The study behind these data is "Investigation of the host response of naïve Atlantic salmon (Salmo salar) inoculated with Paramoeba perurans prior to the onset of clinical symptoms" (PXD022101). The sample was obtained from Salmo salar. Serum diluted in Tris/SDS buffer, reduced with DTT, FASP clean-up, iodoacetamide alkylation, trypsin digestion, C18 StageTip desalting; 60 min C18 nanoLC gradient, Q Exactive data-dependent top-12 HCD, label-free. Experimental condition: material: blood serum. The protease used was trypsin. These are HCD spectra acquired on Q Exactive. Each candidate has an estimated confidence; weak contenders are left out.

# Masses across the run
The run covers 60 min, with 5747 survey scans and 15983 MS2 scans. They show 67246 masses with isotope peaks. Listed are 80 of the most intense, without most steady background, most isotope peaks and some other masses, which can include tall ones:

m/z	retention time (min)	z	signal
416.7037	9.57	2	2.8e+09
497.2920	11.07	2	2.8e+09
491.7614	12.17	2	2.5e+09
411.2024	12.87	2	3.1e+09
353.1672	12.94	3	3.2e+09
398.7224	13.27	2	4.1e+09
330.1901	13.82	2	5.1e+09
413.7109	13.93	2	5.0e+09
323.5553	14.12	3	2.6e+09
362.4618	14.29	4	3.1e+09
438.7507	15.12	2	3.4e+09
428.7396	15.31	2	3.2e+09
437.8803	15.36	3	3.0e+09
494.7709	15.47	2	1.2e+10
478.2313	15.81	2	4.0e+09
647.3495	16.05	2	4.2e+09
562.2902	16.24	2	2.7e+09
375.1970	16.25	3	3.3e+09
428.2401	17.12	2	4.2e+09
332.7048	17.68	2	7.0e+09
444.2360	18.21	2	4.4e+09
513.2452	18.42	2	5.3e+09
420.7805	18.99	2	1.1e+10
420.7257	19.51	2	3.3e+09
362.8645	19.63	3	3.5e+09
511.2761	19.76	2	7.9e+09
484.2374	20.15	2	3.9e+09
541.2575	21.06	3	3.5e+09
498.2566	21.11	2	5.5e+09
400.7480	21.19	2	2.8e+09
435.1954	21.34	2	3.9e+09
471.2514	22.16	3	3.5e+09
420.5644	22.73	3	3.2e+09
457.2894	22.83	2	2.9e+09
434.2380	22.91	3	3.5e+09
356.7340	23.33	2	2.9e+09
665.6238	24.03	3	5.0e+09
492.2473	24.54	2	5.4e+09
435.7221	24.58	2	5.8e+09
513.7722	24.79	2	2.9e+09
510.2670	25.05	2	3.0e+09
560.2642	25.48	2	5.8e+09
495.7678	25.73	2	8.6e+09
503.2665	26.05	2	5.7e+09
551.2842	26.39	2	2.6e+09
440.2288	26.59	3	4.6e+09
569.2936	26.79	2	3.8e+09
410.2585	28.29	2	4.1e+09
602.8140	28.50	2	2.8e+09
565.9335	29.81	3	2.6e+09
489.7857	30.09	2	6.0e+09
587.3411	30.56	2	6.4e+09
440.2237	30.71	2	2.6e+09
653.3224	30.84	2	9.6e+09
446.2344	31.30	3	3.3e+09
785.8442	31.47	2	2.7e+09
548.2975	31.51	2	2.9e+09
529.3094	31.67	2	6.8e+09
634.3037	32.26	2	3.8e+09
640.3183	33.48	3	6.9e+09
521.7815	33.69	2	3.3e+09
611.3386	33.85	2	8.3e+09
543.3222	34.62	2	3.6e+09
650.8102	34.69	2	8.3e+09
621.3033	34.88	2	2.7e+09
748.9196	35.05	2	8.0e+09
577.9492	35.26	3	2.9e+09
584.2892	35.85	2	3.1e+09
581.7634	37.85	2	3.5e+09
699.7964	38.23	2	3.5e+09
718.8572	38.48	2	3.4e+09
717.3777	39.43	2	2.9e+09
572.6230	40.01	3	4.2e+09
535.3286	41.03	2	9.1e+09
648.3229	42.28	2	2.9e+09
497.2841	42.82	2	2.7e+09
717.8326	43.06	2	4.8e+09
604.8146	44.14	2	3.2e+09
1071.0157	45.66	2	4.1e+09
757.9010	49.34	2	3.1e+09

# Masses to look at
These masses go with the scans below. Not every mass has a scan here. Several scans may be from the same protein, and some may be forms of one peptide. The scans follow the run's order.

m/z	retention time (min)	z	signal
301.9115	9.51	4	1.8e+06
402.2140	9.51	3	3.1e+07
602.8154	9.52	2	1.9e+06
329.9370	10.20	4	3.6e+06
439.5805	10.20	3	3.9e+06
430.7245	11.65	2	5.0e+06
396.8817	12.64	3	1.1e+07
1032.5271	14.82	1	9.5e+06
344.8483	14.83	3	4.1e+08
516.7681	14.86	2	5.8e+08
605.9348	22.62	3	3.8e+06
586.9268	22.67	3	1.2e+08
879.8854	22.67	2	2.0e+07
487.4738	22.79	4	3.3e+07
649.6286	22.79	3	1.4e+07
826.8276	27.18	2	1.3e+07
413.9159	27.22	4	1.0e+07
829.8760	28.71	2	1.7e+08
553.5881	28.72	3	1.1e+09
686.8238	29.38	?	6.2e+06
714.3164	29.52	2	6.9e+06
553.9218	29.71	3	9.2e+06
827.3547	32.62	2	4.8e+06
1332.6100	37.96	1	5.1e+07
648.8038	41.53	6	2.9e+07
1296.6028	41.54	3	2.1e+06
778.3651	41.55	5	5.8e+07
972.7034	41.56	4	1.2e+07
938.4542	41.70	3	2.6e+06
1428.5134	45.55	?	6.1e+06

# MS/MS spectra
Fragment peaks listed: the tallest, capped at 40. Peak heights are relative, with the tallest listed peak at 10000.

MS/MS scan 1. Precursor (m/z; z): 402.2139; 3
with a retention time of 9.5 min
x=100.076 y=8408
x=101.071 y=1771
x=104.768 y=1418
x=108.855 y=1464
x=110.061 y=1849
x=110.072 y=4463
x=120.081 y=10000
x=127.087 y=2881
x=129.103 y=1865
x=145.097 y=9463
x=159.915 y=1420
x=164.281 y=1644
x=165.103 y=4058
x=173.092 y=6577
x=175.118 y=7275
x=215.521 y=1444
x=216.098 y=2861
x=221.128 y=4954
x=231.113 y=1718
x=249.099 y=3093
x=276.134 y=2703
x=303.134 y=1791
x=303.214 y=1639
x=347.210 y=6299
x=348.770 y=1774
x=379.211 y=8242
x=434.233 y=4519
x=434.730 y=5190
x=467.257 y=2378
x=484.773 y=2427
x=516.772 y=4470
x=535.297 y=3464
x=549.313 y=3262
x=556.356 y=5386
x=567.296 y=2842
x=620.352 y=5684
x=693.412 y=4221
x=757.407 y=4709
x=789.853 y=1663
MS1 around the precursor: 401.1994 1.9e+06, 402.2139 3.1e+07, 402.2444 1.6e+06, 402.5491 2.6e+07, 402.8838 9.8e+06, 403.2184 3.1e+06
Suggested sequence: ATFQHAVM(ox)KR
Assignment confidence: 99%
Ion assignments: [(101.071, "immonium Q"), (110.072, "immonium H"), (120.081, "immonium F"), (145.097, "a2"), (173.092, "b2"), (175.118, "y1"), (276.134, "internal FQ"), (303.214, "y2"), (347.210, "y6-CH4SO++"), (379.211, "y6++"), (434.730, "y7-NH3++"), (484.773, "y8-CH4SO++"), (516.772, "y8++"), (535.297, "y9-CH4SO++"), (549.313, "y4"), (556.356, "y5-CH4SO"), (567.296, "y9++"), (620.352, "y5"), (693.412, "y6-CH4SO"), (757.407, "y6")]

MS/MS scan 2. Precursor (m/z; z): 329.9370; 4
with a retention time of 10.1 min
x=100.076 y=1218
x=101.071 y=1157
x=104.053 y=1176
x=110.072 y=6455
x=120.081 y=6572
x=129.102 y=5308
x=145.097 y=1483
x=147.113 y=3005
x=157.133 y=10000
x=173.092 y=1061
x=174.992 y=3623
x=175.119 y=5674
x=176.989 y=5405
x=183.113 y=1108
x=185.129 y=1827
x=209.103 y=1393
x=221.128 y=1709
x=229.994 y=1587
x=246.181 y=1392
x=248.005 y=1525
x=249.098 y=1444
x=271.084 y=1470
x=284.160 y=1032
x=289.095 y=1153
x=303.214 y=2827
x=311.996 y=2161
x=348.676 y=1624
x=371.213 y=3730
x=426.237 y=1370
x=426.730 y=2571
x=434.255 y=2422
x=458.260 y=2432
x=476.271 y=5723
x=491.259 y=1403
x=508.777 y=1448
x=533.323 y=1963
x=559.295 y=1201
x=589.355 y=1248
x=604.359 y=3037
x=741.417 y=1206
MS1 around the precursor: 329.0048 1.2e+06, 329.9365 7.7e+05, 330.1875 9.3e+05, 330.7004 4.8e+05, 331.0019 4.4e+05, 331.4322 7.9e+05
Suggested sequence: KATFQHAVMKR
Assignment confidence: 99%
Ion assignments: [(101.071, "immonium Q"), (104.053, "immonium M"), (110.072, "immonium H"), (120.081, "immonium F"), (145.097, "internal AT-CO"), (173.092, "internal AT"), (175.119, "y1"), (183.113, "b2-NH3"), (209.103, "internal HA"), (284.160, "b3-NH3"), (303.214, "y2"), (348.676, "b6-NH3++"), (371.213, "y6++"), (426.730, "y7-NH3++"), (434.255, "y3"), (508.777, "y8++"), (533.323, "y4"), (559.295, "y9++"), (604.359, "y5"), (741.417, "y6")]

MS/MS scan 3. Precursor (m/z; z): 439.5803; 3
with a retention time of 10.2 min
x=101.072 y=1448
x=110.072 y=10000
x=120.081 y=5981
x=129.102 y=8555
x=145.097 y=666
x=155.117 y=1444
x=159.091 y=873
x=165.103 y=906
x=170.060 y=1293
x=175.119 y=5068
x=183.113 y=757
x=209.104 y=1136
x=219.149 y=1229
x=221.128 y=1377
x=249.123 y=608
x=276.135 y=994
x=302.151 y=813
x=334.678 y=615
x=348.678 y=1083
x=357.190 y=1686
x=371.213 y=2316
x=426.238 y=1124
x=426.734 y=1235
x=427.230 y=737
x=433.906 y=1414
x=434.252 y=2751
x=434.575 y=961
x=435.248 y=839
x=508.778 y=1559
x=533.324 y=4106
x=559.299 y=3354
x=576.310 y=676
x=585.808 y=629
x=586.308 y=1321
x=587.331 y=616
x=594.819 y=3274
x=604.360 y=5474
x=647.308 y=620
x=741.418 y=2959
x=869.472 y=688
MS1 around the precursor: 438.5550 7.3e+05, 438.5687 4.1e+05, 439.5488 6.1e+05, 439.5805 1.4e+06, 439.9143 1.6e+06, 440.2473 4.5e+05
The same neutral mass as scan 2, in a different charge state and at about the same time. The peaks in common include that scan's y1, y3, y4, y5, y6, y6++, y8++ and y9++.
Suggested sequence: KATFQHAVMKR
Assignment confidence: 99%
Ion assignments: [(101.072, "immonium Q"), (110.072, "immonium H"), (120.081, "immonium F"), (175.119, "y1"), (183.113, "b2-NH3"), (209.104, "internal HA"), (221.128, "internal TF-CO"), (249.123, "internal TF"), (276.135, "internal FQ"), (302.151, "internal AVM"), (348.678, "b6-NH3++"), (357.190, "b6++"), (371.213, "y6++"), (433.906, "precursor-NH3+++"), (434.252, "y3"), (508.778, "y8++"), (533.324, "y4"), (559.299, "y9++"), (576.310, "b5"), (585.808, "y10-H2O++"), (586.308, "y10-NH3++"), (587.331, "y5-NH3"), (594.819, "y10++"), (604.360, "y5"), (741.418, "y6"), (869.472, "y7")]

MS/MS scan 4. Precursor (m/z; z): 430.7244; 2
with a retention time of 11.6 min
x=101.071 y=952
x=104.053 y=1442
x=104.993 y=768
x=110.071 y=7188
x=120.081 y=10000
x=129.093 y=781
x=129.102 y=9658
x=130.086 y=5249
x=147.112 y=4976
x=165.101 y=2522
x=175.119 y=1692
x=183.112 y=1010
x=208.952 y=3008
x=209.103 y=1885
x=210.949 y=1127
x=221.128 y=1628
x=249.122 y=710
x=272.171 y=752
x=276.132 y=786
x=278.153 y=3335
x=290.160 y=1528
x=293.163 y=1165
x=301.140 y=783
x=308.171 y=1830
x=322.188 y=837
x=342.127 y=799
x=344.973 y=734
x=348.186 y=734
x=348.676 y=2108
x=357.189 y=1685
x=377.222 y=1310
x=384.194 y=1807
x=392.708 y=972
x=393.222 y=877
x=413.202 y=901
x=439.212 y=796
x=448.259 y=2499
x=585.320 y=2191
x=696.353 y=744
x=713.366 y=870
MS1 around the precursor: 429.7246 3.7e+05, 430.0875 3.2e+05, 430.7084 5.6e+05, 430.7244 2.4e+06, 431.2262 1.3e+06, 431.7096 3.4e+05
Suggested sequence: FQHAVMK
Assignment confidence: 99%
Ion assignments: [(101.071, "immonium Q"), (104.053, "immonium M"), (110.071, "immonium H"), (120.081, "immonium F"), (129.102, "y1-H2O"), (130.086, "y1-NH3"), (147.112, "y1"), (209.103, "internal HA"), (276.132, "b2"), (278.153, "y2"), (293.163, "y5++"), (308.171, "internal HAV"), (348.676, "y6-NH3++"), (357.189, "y6++"), (377.222, "y3"), (439.212, "internal HAVM"), (448.259, "y4"), (585.320, "y5"), (696.353, "y6-NH3"), (713.366, "y6")]

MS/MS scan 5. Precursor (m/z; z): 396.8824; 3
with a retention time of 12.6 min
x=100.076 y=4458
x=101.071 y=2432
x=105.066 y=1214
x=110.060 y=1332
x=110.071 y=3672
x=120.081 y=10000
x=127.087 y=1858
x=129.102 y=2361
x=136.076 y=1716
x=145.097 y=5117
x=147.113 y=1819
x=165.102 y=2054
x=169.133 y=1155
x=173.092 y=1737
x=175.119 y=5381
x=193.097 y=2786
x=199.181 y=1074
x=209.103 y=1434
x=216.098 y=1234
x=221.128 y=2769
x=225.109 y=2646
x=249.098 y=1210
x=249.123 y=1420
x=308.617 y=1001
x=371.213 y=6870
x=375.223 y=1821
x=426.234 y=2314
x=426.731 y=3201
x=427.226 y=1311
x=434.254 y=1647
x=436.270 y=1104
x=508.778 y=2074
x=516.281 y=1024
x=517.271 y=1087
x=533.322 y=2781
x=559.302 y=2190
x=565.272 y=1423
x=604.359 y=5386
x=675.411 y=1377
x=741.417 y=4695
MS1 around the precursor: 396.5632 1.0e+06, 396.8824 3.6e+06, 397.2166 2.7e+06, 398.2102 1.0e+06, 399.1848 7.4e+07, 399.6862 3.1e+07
Relative to scan 1, this peptide measures about 15.99 Da lighter. The peaks in common include scan 1's b2 and y1. Shifted by that mass, divided by the ion's charge: scan 1's y4 to 533.322, y5 to 604.359, y6 to 741.417, y6++ to 371.213, y8++ to 508.778.
Suggested sequence: ATFQHAVMKR
Assignment confidence: 99%
Ion assignments: [(101.071, "immonium Q"), (110.071, "immonium H"), (120.081, "immonium F"), (145.097, "a2"), (173.092, "b2"), (175.119, "y1"), (209.103, "internal HA"), (221.128, "internal TF-CO"), (249.123, "internal TF"), (371.213, "y6++"), (426.731, "y7-NH3++"), (434.254, "y3"), (508.778, "y8++"), (533.322, "y4"), (559.302, "y9++"), (604.359, "y5"), (741.417, "y6")]

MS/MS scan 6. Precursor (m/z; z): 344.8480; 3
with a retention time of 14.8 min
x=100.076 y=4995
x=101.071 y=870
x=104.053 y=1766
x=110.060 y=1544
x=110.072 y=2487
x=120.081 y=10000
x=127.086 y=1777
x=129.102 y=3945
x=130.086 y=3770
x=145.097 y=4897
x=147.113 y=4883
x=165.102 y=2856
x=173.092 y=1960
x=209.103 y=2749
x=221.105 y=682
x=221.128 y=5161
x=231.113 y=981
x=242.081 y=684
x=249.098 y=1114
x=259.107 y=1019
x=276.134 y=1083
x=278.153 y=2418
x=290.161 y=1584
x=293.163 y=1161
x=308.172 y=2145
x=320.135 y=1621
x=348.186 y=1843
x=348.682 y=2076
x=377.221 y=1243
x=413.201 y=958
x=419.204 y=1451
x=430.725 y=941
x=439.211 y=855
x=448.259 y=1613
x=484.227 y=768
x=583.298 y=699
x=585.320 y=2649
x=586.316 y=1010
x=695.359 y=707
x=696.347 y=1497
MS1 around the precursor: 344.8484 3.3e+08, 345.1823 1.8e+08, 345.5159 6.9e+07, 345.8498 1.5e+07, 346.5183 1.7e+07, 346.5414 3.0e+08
Against scan 5, this peptide measures about 156.10 Da lighter. The peaks in common include scan 5's b2. Moved by the same mass, divided by the ion's charge: scan 5's y3 to 278.153 (y2 here), y4 to 377.221 (y3 here), y5 to 448.259 (y4 here), y6 to 585.320 (y5 here), y6++ to 293.163 (y5++ here).
Suggested sequence: ATFQHAVMK
Assignment confidence: 99%
Ion assignments: [(101.071, "immonium Q"), (104.053, "immonium M"), (110.072, "immonium H"), (120.081, "immonium F"), (129.102, "y1-H2O"), (130.086, "y1-NH3"), (145.097, "a2"), (147.113, "y1"), (173.092, "b2"), (209.103, "internal HA"), (276.134, "internal FQ"), (278.153, "y2"), (293.163, "y5++"), (308.172, "internal HAV"), (348.682, "y6-NH3++"), (377.221, "y3"), (430.725, "y7++"), (439.211, "internal HAVM"), (448.259, "y4"), (484.227, "internal FQHA"), (585.320, "y5"), (696.347, "y6-NH3")]

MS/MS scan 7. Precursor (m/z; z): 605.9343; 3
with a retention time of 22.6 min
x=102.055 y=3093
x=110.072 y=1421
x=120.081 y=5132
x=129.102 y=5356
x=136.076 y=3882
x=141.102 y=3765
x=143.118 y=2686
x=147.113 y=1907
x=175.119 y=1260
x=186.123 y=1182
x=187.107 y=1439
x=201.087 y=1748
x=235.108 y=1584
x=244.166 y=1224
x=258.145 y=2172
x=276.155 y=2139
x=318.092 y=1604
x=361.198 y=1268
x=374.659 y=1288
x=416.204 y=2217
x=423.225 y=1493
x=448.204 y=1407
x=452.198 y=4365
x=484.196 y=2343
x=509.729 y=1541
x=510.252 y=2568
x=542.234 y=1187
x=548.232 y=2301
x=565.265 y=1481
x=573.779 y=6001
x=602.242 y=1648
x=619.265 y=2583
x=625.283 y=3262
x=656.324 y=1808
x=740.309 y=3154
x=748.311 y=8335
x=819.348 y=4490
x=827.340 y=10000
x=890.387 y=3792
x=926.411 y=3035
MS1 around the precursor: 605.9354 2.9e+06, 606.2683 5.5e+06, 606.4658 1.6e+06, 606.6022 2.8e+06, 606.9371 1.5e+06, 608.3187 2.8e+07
Suggested sequence: K(cam)MC(cam)AAEAAVSDDSFEK
Assignment confidence: 45%
Could also be: (cam)-KMC(cam)AAEAAVSDDSFEK, probability 45%
The fragments leave the site open.
Ion assignments, assuming the first: [(102.055, "immonium E"), (120.081, "immonium F"), (129.102, "y1-H2O"), (147.113, "y1"), (187.107, "internal VS"), (201.087, "internal AE"), (235.108, "internal SF"), (258.145, "y2-H2O"), (276.155, "y2"), (318.092, "internal SDD"), (374.659, "b6++"), (423.225, "y3"), (510.252, "y4"), (548.232, "b4"), (602.242, "b5-NH3"), (619.265, "b5"), (625.283, "y5"), (740.309, "y6"), (748.311, "b6"), (819.348, "b7"), (827.340, "y7"), (890.387, "b8"), (926.411, "y8")]

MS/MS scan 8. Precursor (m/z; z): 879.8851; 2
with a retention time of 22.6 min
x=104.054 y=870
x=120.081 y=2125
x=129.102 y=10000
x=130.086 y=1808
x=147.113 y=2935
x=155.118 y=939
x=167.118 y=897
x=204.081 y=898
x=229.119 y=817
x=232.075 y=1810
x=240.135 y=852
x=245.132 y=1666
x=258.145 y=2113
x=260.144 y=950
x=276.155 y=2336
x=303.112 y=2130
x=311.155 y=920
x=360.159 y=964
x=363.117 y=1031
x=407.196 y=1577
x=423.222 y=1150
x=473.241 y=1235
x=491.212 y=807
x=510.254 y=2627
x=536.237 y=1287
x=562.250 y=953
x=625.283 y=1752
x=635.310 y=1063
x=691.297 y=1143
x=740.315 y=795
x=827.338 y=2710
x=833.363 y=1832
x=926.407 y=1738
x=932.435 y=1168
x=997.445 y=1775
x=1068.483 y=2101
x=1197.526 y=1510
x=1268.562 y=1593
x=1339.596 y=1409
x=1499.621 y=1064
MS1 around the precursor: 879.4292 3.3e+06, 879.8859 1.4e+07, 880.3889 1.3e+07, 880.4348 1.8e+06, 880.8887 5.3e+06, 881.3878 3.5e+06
Suggested sequence: KMC(cam)AAEAAVSDDSFEK
Assignment confidence: 99%
Ion assignments: [(104.054, "immonium M"), (120.081, "immonium F"), (129.102, "y1-H2O"), (130.086, "y1-NH3"), (147.113, "y1"), (204.081, "internal C(cam)A-CO"), (232.075, "internal C(cam)A"), (258.145, "y2-H2O"), (260.144, "b2"), (276.155, "y2"), (303.112, "internal C(cam)AA"), (363.117, "internal MC(cam)A"), (423.222, "y3"), (491.212, "b4"), (510.254, "y4"), (562.250, "b5"), (625.283, "y5"), (691.297, "b6"), (740.315, "y6"), (827.338, "y7"), (833.363, "b8"), (926.407, "y8"), (932.435, "b9"), (997.445, "y9"), (1068.483, "y10"), (1197.526, "y11"), (1268.562, "y12"), (1339.596, "y13"), (1499.621, "y14")]

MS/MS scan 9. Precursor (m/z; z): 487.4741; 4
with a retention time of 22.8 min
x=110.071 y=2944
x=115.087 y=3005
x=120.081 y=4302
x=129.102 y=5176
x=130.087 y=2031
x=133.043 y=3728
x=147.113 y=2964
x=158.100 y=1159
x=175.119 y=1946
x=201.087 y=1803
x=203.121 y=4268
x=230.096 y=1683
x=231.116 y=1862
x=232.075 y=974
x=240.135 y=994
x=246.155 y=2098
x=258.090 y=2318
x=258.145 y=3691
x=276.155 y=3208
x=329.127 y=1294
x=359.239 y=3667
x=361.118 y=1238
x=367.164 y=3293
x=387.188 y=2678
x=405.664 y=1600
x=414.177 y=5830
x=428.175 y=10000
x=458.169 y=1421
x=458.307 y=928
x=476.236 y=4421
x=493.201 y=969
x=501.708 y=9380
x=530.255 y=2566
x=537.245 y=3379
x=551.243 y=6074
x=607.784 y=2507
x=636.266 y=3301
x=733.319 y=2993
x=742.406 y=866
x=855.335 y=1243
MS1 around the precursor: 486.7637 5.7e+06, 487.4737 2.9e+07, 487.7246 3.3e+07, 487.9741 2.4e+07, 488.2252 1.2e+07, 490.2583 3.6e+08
Suggested sequence: C(cam)KDEQGHFVLPC(cam)AEEK
Assignment confidence: 99%
Ion assignments: [(110.071, "immonium H"), (120.081, "immonium F"), (129.102, "y1-H2O"), (130.087, "y1-NH3"), (133.043, "a1"), (147.113, "y1"), (201.087, "internal AE"), (230.096, "internal PC(cam)-CO"), (232.075, "internal C(cam)A"), (258.090, "internal PC(cam)"), (258.145, "y2-H2O"), (276.155, "y2"), (329.127, "internal PC(cam)A"), (361.118, "internal C(cam)AE"), (367.164, "y6++"), (387.188, "y3-H2O"), (428.175, "b7++"), (458.169, "internal PC(cam)AE"), (476.236, "y4"), (493.201, "b8-NH3++"), (501.708, "b8++"), (551.243, "b9++"), (607.784, "b10++"), (636.266, "y5"), (733.319, "y6"), (855.335, "b7")]

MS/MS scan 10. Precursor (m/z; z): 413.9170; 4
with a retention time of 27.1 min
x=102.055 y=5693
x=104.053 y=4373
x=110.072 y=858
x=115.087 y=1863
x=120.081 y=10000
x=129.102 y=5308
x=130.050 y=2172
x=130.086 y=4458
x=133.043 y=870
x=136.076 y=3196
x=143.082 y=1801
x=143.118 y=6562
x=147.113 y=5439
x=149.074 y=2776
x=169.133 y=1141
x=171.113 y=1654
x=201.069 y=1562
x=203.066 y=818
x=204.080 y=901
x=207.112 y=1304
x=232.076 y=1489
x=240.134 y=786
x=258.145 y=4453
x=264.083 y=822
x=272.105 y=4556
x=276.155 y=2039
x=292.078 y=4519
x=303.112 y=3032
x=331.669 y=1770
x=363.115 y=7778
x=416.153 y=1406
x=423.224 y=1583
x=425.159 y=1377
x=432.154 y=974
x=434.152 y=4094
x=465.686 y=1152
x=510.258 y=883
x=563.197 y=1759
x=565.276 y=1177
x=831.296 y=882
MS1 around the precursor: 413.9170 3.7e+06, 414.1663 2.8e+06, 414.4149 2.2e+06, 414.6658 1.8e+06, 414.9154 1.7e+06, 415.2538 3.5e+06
Against scan 8, this peptide measures about 106.12 Da lighter. Recurring here: scan 8's y1, y2, y3 and y4.
Suggested sequence: MC(cam)AAEAAVSDDSFEK with a sodium ion in place of a proton (+21.982 Da) (unlocalised)
Assignment confidence: 90%
Ion assignments: [(102.055, "immonium E"), (104.053, "immonium M"), (115.087, "internal AA-CO"), (120.081, "immonium F"), (129.102, "y1-H2O"), (130.086, "y1-NH3"), (133.043, "immonium C(cam)"), (143.082, "internal AA"), (143.118, "internal AV-CO"), (147.113, "y1"), (171.113, "internal AV"), (203.066, "internal DS"), (204.080, "internal C(cam)A-CO"), (232.076, "internal C(cam)A"), (258.145, "y2-H2O"), (264.083, "a2"), (276.155, "y2"), (292.078, "b2"), (303.112, "internal C(cam)AA"), (363.115, "b3"), (423.224, "y3"), (432.154, "internal C(cam)AAE"), (434.152, "b4"), (510.258, "y4"), (563.197, "b5")]

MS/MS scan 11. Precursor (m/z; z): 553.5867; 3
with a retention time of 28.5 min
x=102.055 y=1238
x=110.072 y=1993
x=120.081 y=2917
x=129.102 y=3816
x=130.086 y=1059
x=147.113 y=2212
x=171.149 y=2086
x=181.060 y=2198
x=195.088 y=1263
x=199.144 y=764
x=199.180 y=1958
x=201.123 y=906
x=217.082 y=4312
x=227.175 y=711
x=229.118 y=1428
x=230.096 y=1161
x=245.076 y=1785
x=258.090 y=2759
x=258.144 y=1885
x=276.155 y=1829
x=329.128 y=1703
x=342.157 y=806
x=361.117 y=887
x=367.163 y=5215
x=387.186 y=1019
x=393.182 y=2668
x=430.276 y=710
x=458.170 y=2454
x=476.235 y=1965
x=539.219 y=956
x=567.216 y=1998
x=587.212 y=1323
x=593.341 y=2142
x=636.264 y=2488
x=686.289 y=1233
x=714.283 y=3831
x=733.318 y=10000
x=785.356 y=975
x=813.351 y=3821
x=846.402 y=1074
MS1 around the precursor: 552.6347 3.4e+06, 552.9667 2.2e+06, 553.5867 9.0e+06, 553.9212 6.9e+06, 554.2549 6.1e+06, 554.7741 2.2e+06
Compared with scan 9, this peptide measures about 288.13 Da lighter. Shared peaks include that scan's y1, y2, y4, y5, y6 and y6++. Moved by the same mass: that scan's b7 to 567.216 (b5 here).
Suggested sequence: DEQGHFVLPC(cam)AEEK
Assignment confidence: 99%
Ion assignments: [(102.055, "immonium E"), (110.072, "immonium H"), (120.081, "immonium F"), (129.102, "y1-H2O"), (130.086, "y1-NH3"), (147.113, "y1"), (195.088, "internal GH"), (217.082, "a2"), (230.096, "internal PC(cam)-CO"), (245.076, "b2"), (258.090, "internal PC(cam)"), (258.144, "y2-H2O"), (276.155, "y2"), (329.128, "internal PC(cam)A"), (342.157, "internal GHF"), (361.117, "internal C(cam)AE"), (367.163, "y6++"), (387.186, "y3-H2O"), (458.170, "internal PC(cam)AE"), (476.235, "y4"), (539.219, "a5"), (567.216, "b5"), (587.212, "internal PC(cam)AEE"), (636.264, "y5"), (686.289, "a6"), (714.283, "b6"), (733.318, "y6"), (785.356, "a7"), (813.351, "b7"), (846.402, "y7")]

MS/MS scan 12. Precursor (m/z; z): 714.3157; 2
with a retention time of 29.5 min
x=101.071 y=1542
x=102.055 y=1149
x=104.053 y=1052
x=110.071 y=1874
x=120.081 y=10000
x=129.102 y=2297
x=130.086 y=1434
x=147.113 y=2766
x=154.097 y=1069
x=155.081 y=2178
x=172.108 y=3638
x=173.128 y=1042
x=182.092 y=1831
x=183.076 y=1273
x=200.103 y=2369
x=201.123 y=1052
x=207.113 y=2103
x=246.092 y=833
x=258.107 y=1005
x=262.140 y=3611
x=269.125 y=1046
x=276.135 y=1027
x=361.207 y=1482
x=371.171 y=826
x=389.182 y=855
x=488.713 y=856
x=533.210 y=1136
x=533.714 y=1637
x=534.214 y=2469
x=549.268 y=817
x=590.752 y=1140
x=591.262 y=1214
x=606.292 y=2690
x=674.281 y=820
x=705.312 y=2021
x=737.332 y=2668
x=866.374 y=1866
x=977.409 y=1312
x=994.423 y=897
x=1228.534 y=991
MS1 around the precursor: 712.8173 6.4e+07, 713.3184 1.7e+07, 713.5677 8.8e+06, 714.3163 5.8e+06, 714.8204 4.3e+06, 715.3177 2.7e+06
Suggested sequence: QASFQEMGGMVDK
Assignment confidence: 99%
Ion assignments: [(101.071, "a1"), (102.055, "immonium E"), (104.053, "immonium M"), (120.081, "immonium F"), (129.102, "y1-H2O"), (130.086, "y1-NH3"), (147.113, "y1"), (172.108, "a2"), (182.092, "b2-H2O"), (183.076, "b2-NH3"), (200.103, "b2"), (246.092, "internal MGG"), (258.107, "internal QE"), (262.140, "y2"), (269.125, "b3-H2O"), (276.135, "internal FQ"), (361.207, "y3"), (488.713, "y9-H2O++"), (549.268, "y5"), (606.292, "y6"), (674.281, "b6-NH3"), (705.312, "precursor-H2O++"), (737.332, "y7"), (866.374, "y8"), (977.409, "y9-NH3"), (994.423, "y9"), (1228.534, "y11")]

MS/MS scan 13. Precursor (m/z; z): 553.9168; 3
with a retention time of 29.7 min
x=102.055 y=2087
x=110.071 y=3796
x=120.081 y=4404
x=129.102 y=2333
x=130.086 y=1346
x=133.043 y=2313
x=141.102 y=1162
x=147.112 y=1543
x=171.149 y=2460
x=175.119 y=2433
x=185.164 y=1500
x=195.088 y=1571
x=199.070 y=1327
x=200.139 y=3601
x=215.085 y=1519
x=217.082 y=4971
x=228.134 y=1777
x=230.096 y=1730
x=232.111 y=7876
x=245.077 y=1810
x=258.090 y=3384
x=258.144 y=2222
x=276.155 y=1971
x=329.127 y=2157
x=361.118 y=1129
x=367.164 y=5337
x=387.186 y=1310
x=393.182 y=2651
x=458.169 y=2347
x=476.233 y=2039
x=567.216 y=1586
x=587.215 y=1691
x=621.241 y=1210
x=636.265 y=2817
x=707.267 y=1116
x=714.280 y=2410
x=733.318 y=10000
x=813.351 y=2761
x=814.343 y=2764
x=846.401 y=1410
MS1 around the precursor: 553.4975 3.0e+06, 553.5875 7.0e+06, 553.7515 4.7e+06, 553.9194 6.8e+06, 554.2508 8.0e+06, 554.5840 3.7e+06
Suggested sequence: DEQGHFVLPC(cam)AEEK at M+1
Assignment confidence: 90%
Ion assignments: [(102.055, "immonium E"), (110.071, "immonium H"), (120.081, "immonium F"), (129.102, "y1-H2O"), (130.086, "y1-NH3"), (133.043, "immonium C(cam)"), (147.112, "y1"), (195.088, "internal GH"), (217.082, "a2"), (230.096, "internal PC(cam)-CO"), (245.077, "b2"), (258.090, "internal PC(cam)"), (258.144, "y2-H2O"), (276.155, "y2"), (329.127, "internal PC(cam)A"), (361.118, "internal C(cam)AE"), (367.164, "y6++"), (387.186, "y3-H2O"), (458.169, "internal PC(cam)AE"), (476.233, "y4"), (567.216, "b5"), (587.215, "internal PC(cam)AEE"), (636.265, "y5"), (714.280, "b6"), (733.318, "y6"), (813.351, "b7"), (846.401, "y7")]

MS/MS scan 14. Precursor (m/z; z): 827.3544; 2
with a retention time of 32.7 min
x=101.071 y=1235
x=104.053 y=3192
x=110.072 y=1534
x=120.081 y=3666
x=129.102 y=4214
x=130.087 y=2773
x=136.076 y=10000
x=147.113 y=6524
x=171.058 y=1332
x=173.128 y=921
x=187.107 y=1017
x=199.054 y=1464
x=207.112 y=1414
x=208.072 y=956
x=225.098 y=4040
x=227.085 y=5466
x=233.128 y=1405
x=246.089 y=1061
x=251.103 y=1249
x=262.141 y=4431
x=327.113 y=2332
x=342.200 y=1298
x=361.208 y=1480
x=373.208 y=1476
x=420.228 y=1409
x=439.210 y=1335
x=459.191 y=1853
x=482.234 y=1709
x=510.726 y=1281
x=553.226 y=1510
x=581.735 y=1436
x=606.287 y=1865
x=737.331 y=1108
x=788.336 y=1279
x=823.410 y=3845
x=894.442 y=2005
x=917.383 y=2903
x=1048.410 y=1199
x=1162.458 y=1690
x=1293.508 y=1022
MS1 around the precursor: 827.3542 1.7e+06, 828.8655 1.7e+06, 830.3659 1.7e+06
Suggested sequence: M(ox)PQAS(-h2o)FQEMGGMVDK
Assignment confidence: 35%
Could also be: M(ox)PQASFQE(-h2o)MGGMVDK, probability 10%; another sequence or form, probability 55%
The fragments leave the site open.
Ion assignments, assuming the first: [(101.071, "immonium Q"), (104.053, "immonium M"), (120.081, "immonium F"), (129.102, "y1-H2O"), (130.087, "y1-NH3"), (147.113, "y1"), (227.085, "b2-H2O"), (246.089, "internal MGG"), (262.141, "y2"), (361.208, "y3"), (606.287, "y6"), (737.331, "y7"), (788.336, "b7"), (917.383, "b8"), (1048.410, "b9"), (1162.458, "b11"), (1293.508, "b12")]

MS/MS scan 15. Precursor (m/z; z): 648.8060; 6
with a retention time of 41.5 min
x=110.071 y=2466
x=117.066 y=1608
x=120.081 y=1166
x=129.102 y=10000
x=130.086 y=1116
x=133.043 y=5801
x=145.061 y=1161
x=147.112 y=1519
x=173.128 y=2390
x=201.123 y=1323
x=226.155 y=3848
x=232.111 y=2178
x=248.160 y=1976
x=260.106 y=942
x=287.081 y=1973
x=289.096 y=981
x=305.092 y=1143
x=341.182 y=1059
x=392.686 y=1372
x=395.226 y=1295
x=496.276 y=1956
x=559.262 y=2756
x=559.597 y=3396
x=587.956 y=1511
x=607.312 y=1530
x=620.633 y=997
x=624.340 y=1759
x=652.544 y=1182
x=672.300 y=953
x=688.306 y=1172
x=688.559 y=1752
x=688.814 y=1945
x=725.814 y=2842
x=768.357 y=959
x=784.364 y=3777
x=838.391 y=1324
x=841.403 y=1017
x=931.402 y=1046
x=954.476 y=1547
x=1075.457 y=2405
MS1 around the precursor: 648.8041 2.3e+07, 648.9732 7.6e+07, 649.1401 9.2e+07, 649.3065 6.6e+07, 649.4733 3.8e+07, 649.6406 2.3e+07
Suggested sequence: GSC(cam)VEAMKPDPKPDGLSEHYDIHADIAAVC(cam)QTFTK
Assignment confidence: 90%
Ion assignments: [(110.071, "immonium H"), (117.066, "a2"), (120.081, "immonium F"), (129.102, "y1-H2O"), (130.086, "y1-NH3"), (133.043, "immonium C(cam)"), (145.061, "b2"), (147.112, "y1"), (248.160, "y2"), (287.081, "b3-H2O"), (305.092, "b3"), (341.182, "internal KPD"), (392.686, "y6++"), (395.226, "y3"), (496.276, "y4"), (607.312, "y5-NH3"), (624.340, "y5"), (784.364, "y6"), (954.476, "y8"), (1075.457, "b10")]

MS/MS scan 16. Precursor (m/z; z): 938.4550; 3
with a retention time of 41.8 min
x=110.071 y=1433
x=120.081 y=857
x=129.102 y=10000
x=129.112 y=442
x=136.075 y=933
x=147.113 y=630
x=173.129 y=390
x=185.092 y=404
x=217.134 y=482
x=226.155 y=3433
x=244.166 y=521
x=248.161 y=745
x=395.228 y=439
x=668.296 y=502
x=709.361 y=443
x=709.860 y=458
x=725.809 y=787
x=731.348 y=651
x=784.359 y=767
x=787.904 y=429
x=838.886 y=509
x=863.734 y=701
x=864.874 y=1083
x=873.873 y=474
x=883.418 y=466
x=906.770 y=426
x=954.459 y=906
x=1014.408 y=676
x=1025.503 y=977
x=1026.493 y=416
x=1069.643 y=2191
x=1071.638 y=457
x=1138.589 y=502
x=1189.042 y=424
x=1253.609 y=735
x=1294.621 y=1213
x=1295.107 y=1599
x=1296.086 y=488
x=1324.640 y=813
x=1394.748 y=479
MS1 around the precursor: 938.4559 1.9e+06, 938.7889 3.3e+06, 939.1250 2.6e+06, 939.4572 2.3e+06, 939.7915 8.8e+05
Compared with scan 15, this peptide measures about 1074.45 Da lighter. The peaks in common include scan 15's y1, y2, y3, y6 and y8.
Suggested sequence: PKPDGLSEHYDIHADIAAVC(cam)QTFTK
Assignment confidence: 99%
Ion assignments: [(110.071, "immonium H"), (120.081, "immonium F"), (129.102, "y1-H2O"), (136.075, "immonium Y"), (147.113, "y1"), (226.155, "b2"), (248.161, "y2"), (395.228, "y3"), (731.348, "y13++"), (784.359, "y6"), (787.904, "y14++"), (883.418, "y7"), (954.459, "y8"), (1025.503, "y9"), (1138.589, "y10"), (1253.609, "y11"), (1294.621, "y23++"), (1324.640, "y12")]

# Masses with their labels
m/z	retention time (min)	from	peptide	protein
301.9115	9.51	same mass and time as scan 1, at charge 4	ATFQHAVM(ox)KR	alb1
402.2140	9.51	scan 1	ATFQHAVM(ox)KR	alb1
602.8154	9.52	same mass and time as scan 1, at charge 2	ATFQHAVM(ox)KR	alb1
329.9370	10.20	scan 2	KATFQHAVMKR	alb1
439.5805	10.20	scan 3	KATFQHAVMKR	alb1
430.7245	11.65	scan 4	FQHAVMK	alb1
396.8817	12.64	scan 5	ATFQHAVMKR	alb1
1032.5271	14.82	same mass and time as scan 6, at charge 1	ATFQHAVMK	alb1
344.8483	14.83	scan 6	ATFQHAVMK	alb1
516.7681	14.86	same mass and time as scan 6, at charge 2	ATFQHAVMK	alb1
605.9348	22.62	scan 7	K(cam)MC(cam)AAEAAVSDDSFEK (site uncertain)	alb1
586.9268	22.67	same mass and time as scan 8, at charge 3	KMC(cam)AAEAAVSDDSFEK	alb1
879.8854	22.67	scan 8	KMC(cam)AAEAAVSDDSFEK	alb1
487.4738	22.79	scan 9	C(cam)KDEQGHFVLPC(cam)AEEK	alb1
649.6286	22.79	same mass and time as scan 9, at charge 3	C(cam)KDEQGHFVLPC(cam)AEEK	alb1
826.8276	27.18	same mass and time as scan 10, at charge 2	MC(cam)AAEAAVSDDSFEK and a sodium ion in place of a proton (+21.982 Da), position not fixed by the fragments	alb1
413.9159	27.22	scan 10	MC(cam)AAEAAVSDDSFEK with a sodium ion in place of a proton (+21.982 Da) (unlocalised)	alb1
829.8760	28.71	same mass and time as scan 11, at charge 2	DEQGHFVLPC(cam)AEEK	alb1
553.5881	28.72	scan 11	DEQGHFVLPC(cam)AEEK	alb1
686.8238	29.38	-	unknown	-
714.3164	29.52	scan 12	QASFQEMGGMVDK	alb1
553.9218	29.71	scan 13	DEQGHFVLPC(cam)AEEK at M+1	alb1
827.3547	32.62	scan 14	M(ox)PQAS(-h2o)FQEMGGMVDK (only a guess)	alb1, if the peptide is right
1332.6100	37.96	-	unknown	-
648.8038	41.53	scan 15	GSC(cam)VEAMKPDPKPDGLSEHYDIHADIAAVC(cam)QTFTK	alb1
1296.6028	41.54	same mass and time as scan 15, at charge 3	GSC(cam)VEAMKPDPKPDGLSEHYDIHADIAAVC(cam)QTFTK	alb1
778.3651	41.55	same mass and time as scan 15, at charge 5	GSC(cam)VEAMKPDPKPDGLSEHYDIHADIAAVC(cam)QTFTK	alb1
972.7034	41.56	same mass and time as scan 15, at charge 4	GSC(cam)VEAMKPDPKPDGLSEHYDIHADIAAVC(cam)QTFTK	alb1
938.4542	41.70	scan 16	PKPDGLSEHYDIHADIAAVC(cam)QTFTK	alb1
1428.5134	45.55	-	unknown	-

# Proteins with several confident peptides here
- Scans 1, 2, 3, 4, 5, 6, 7, 8, 9, 10, 11, 12, 13, 15 and 16: 11 peptides of Albumin 1 (alb1, P21848). These scans cover residues 200-210, 243-255, 307-341, 412-427 and 460-475 of its 608 residues. Scan 14 may belong here too.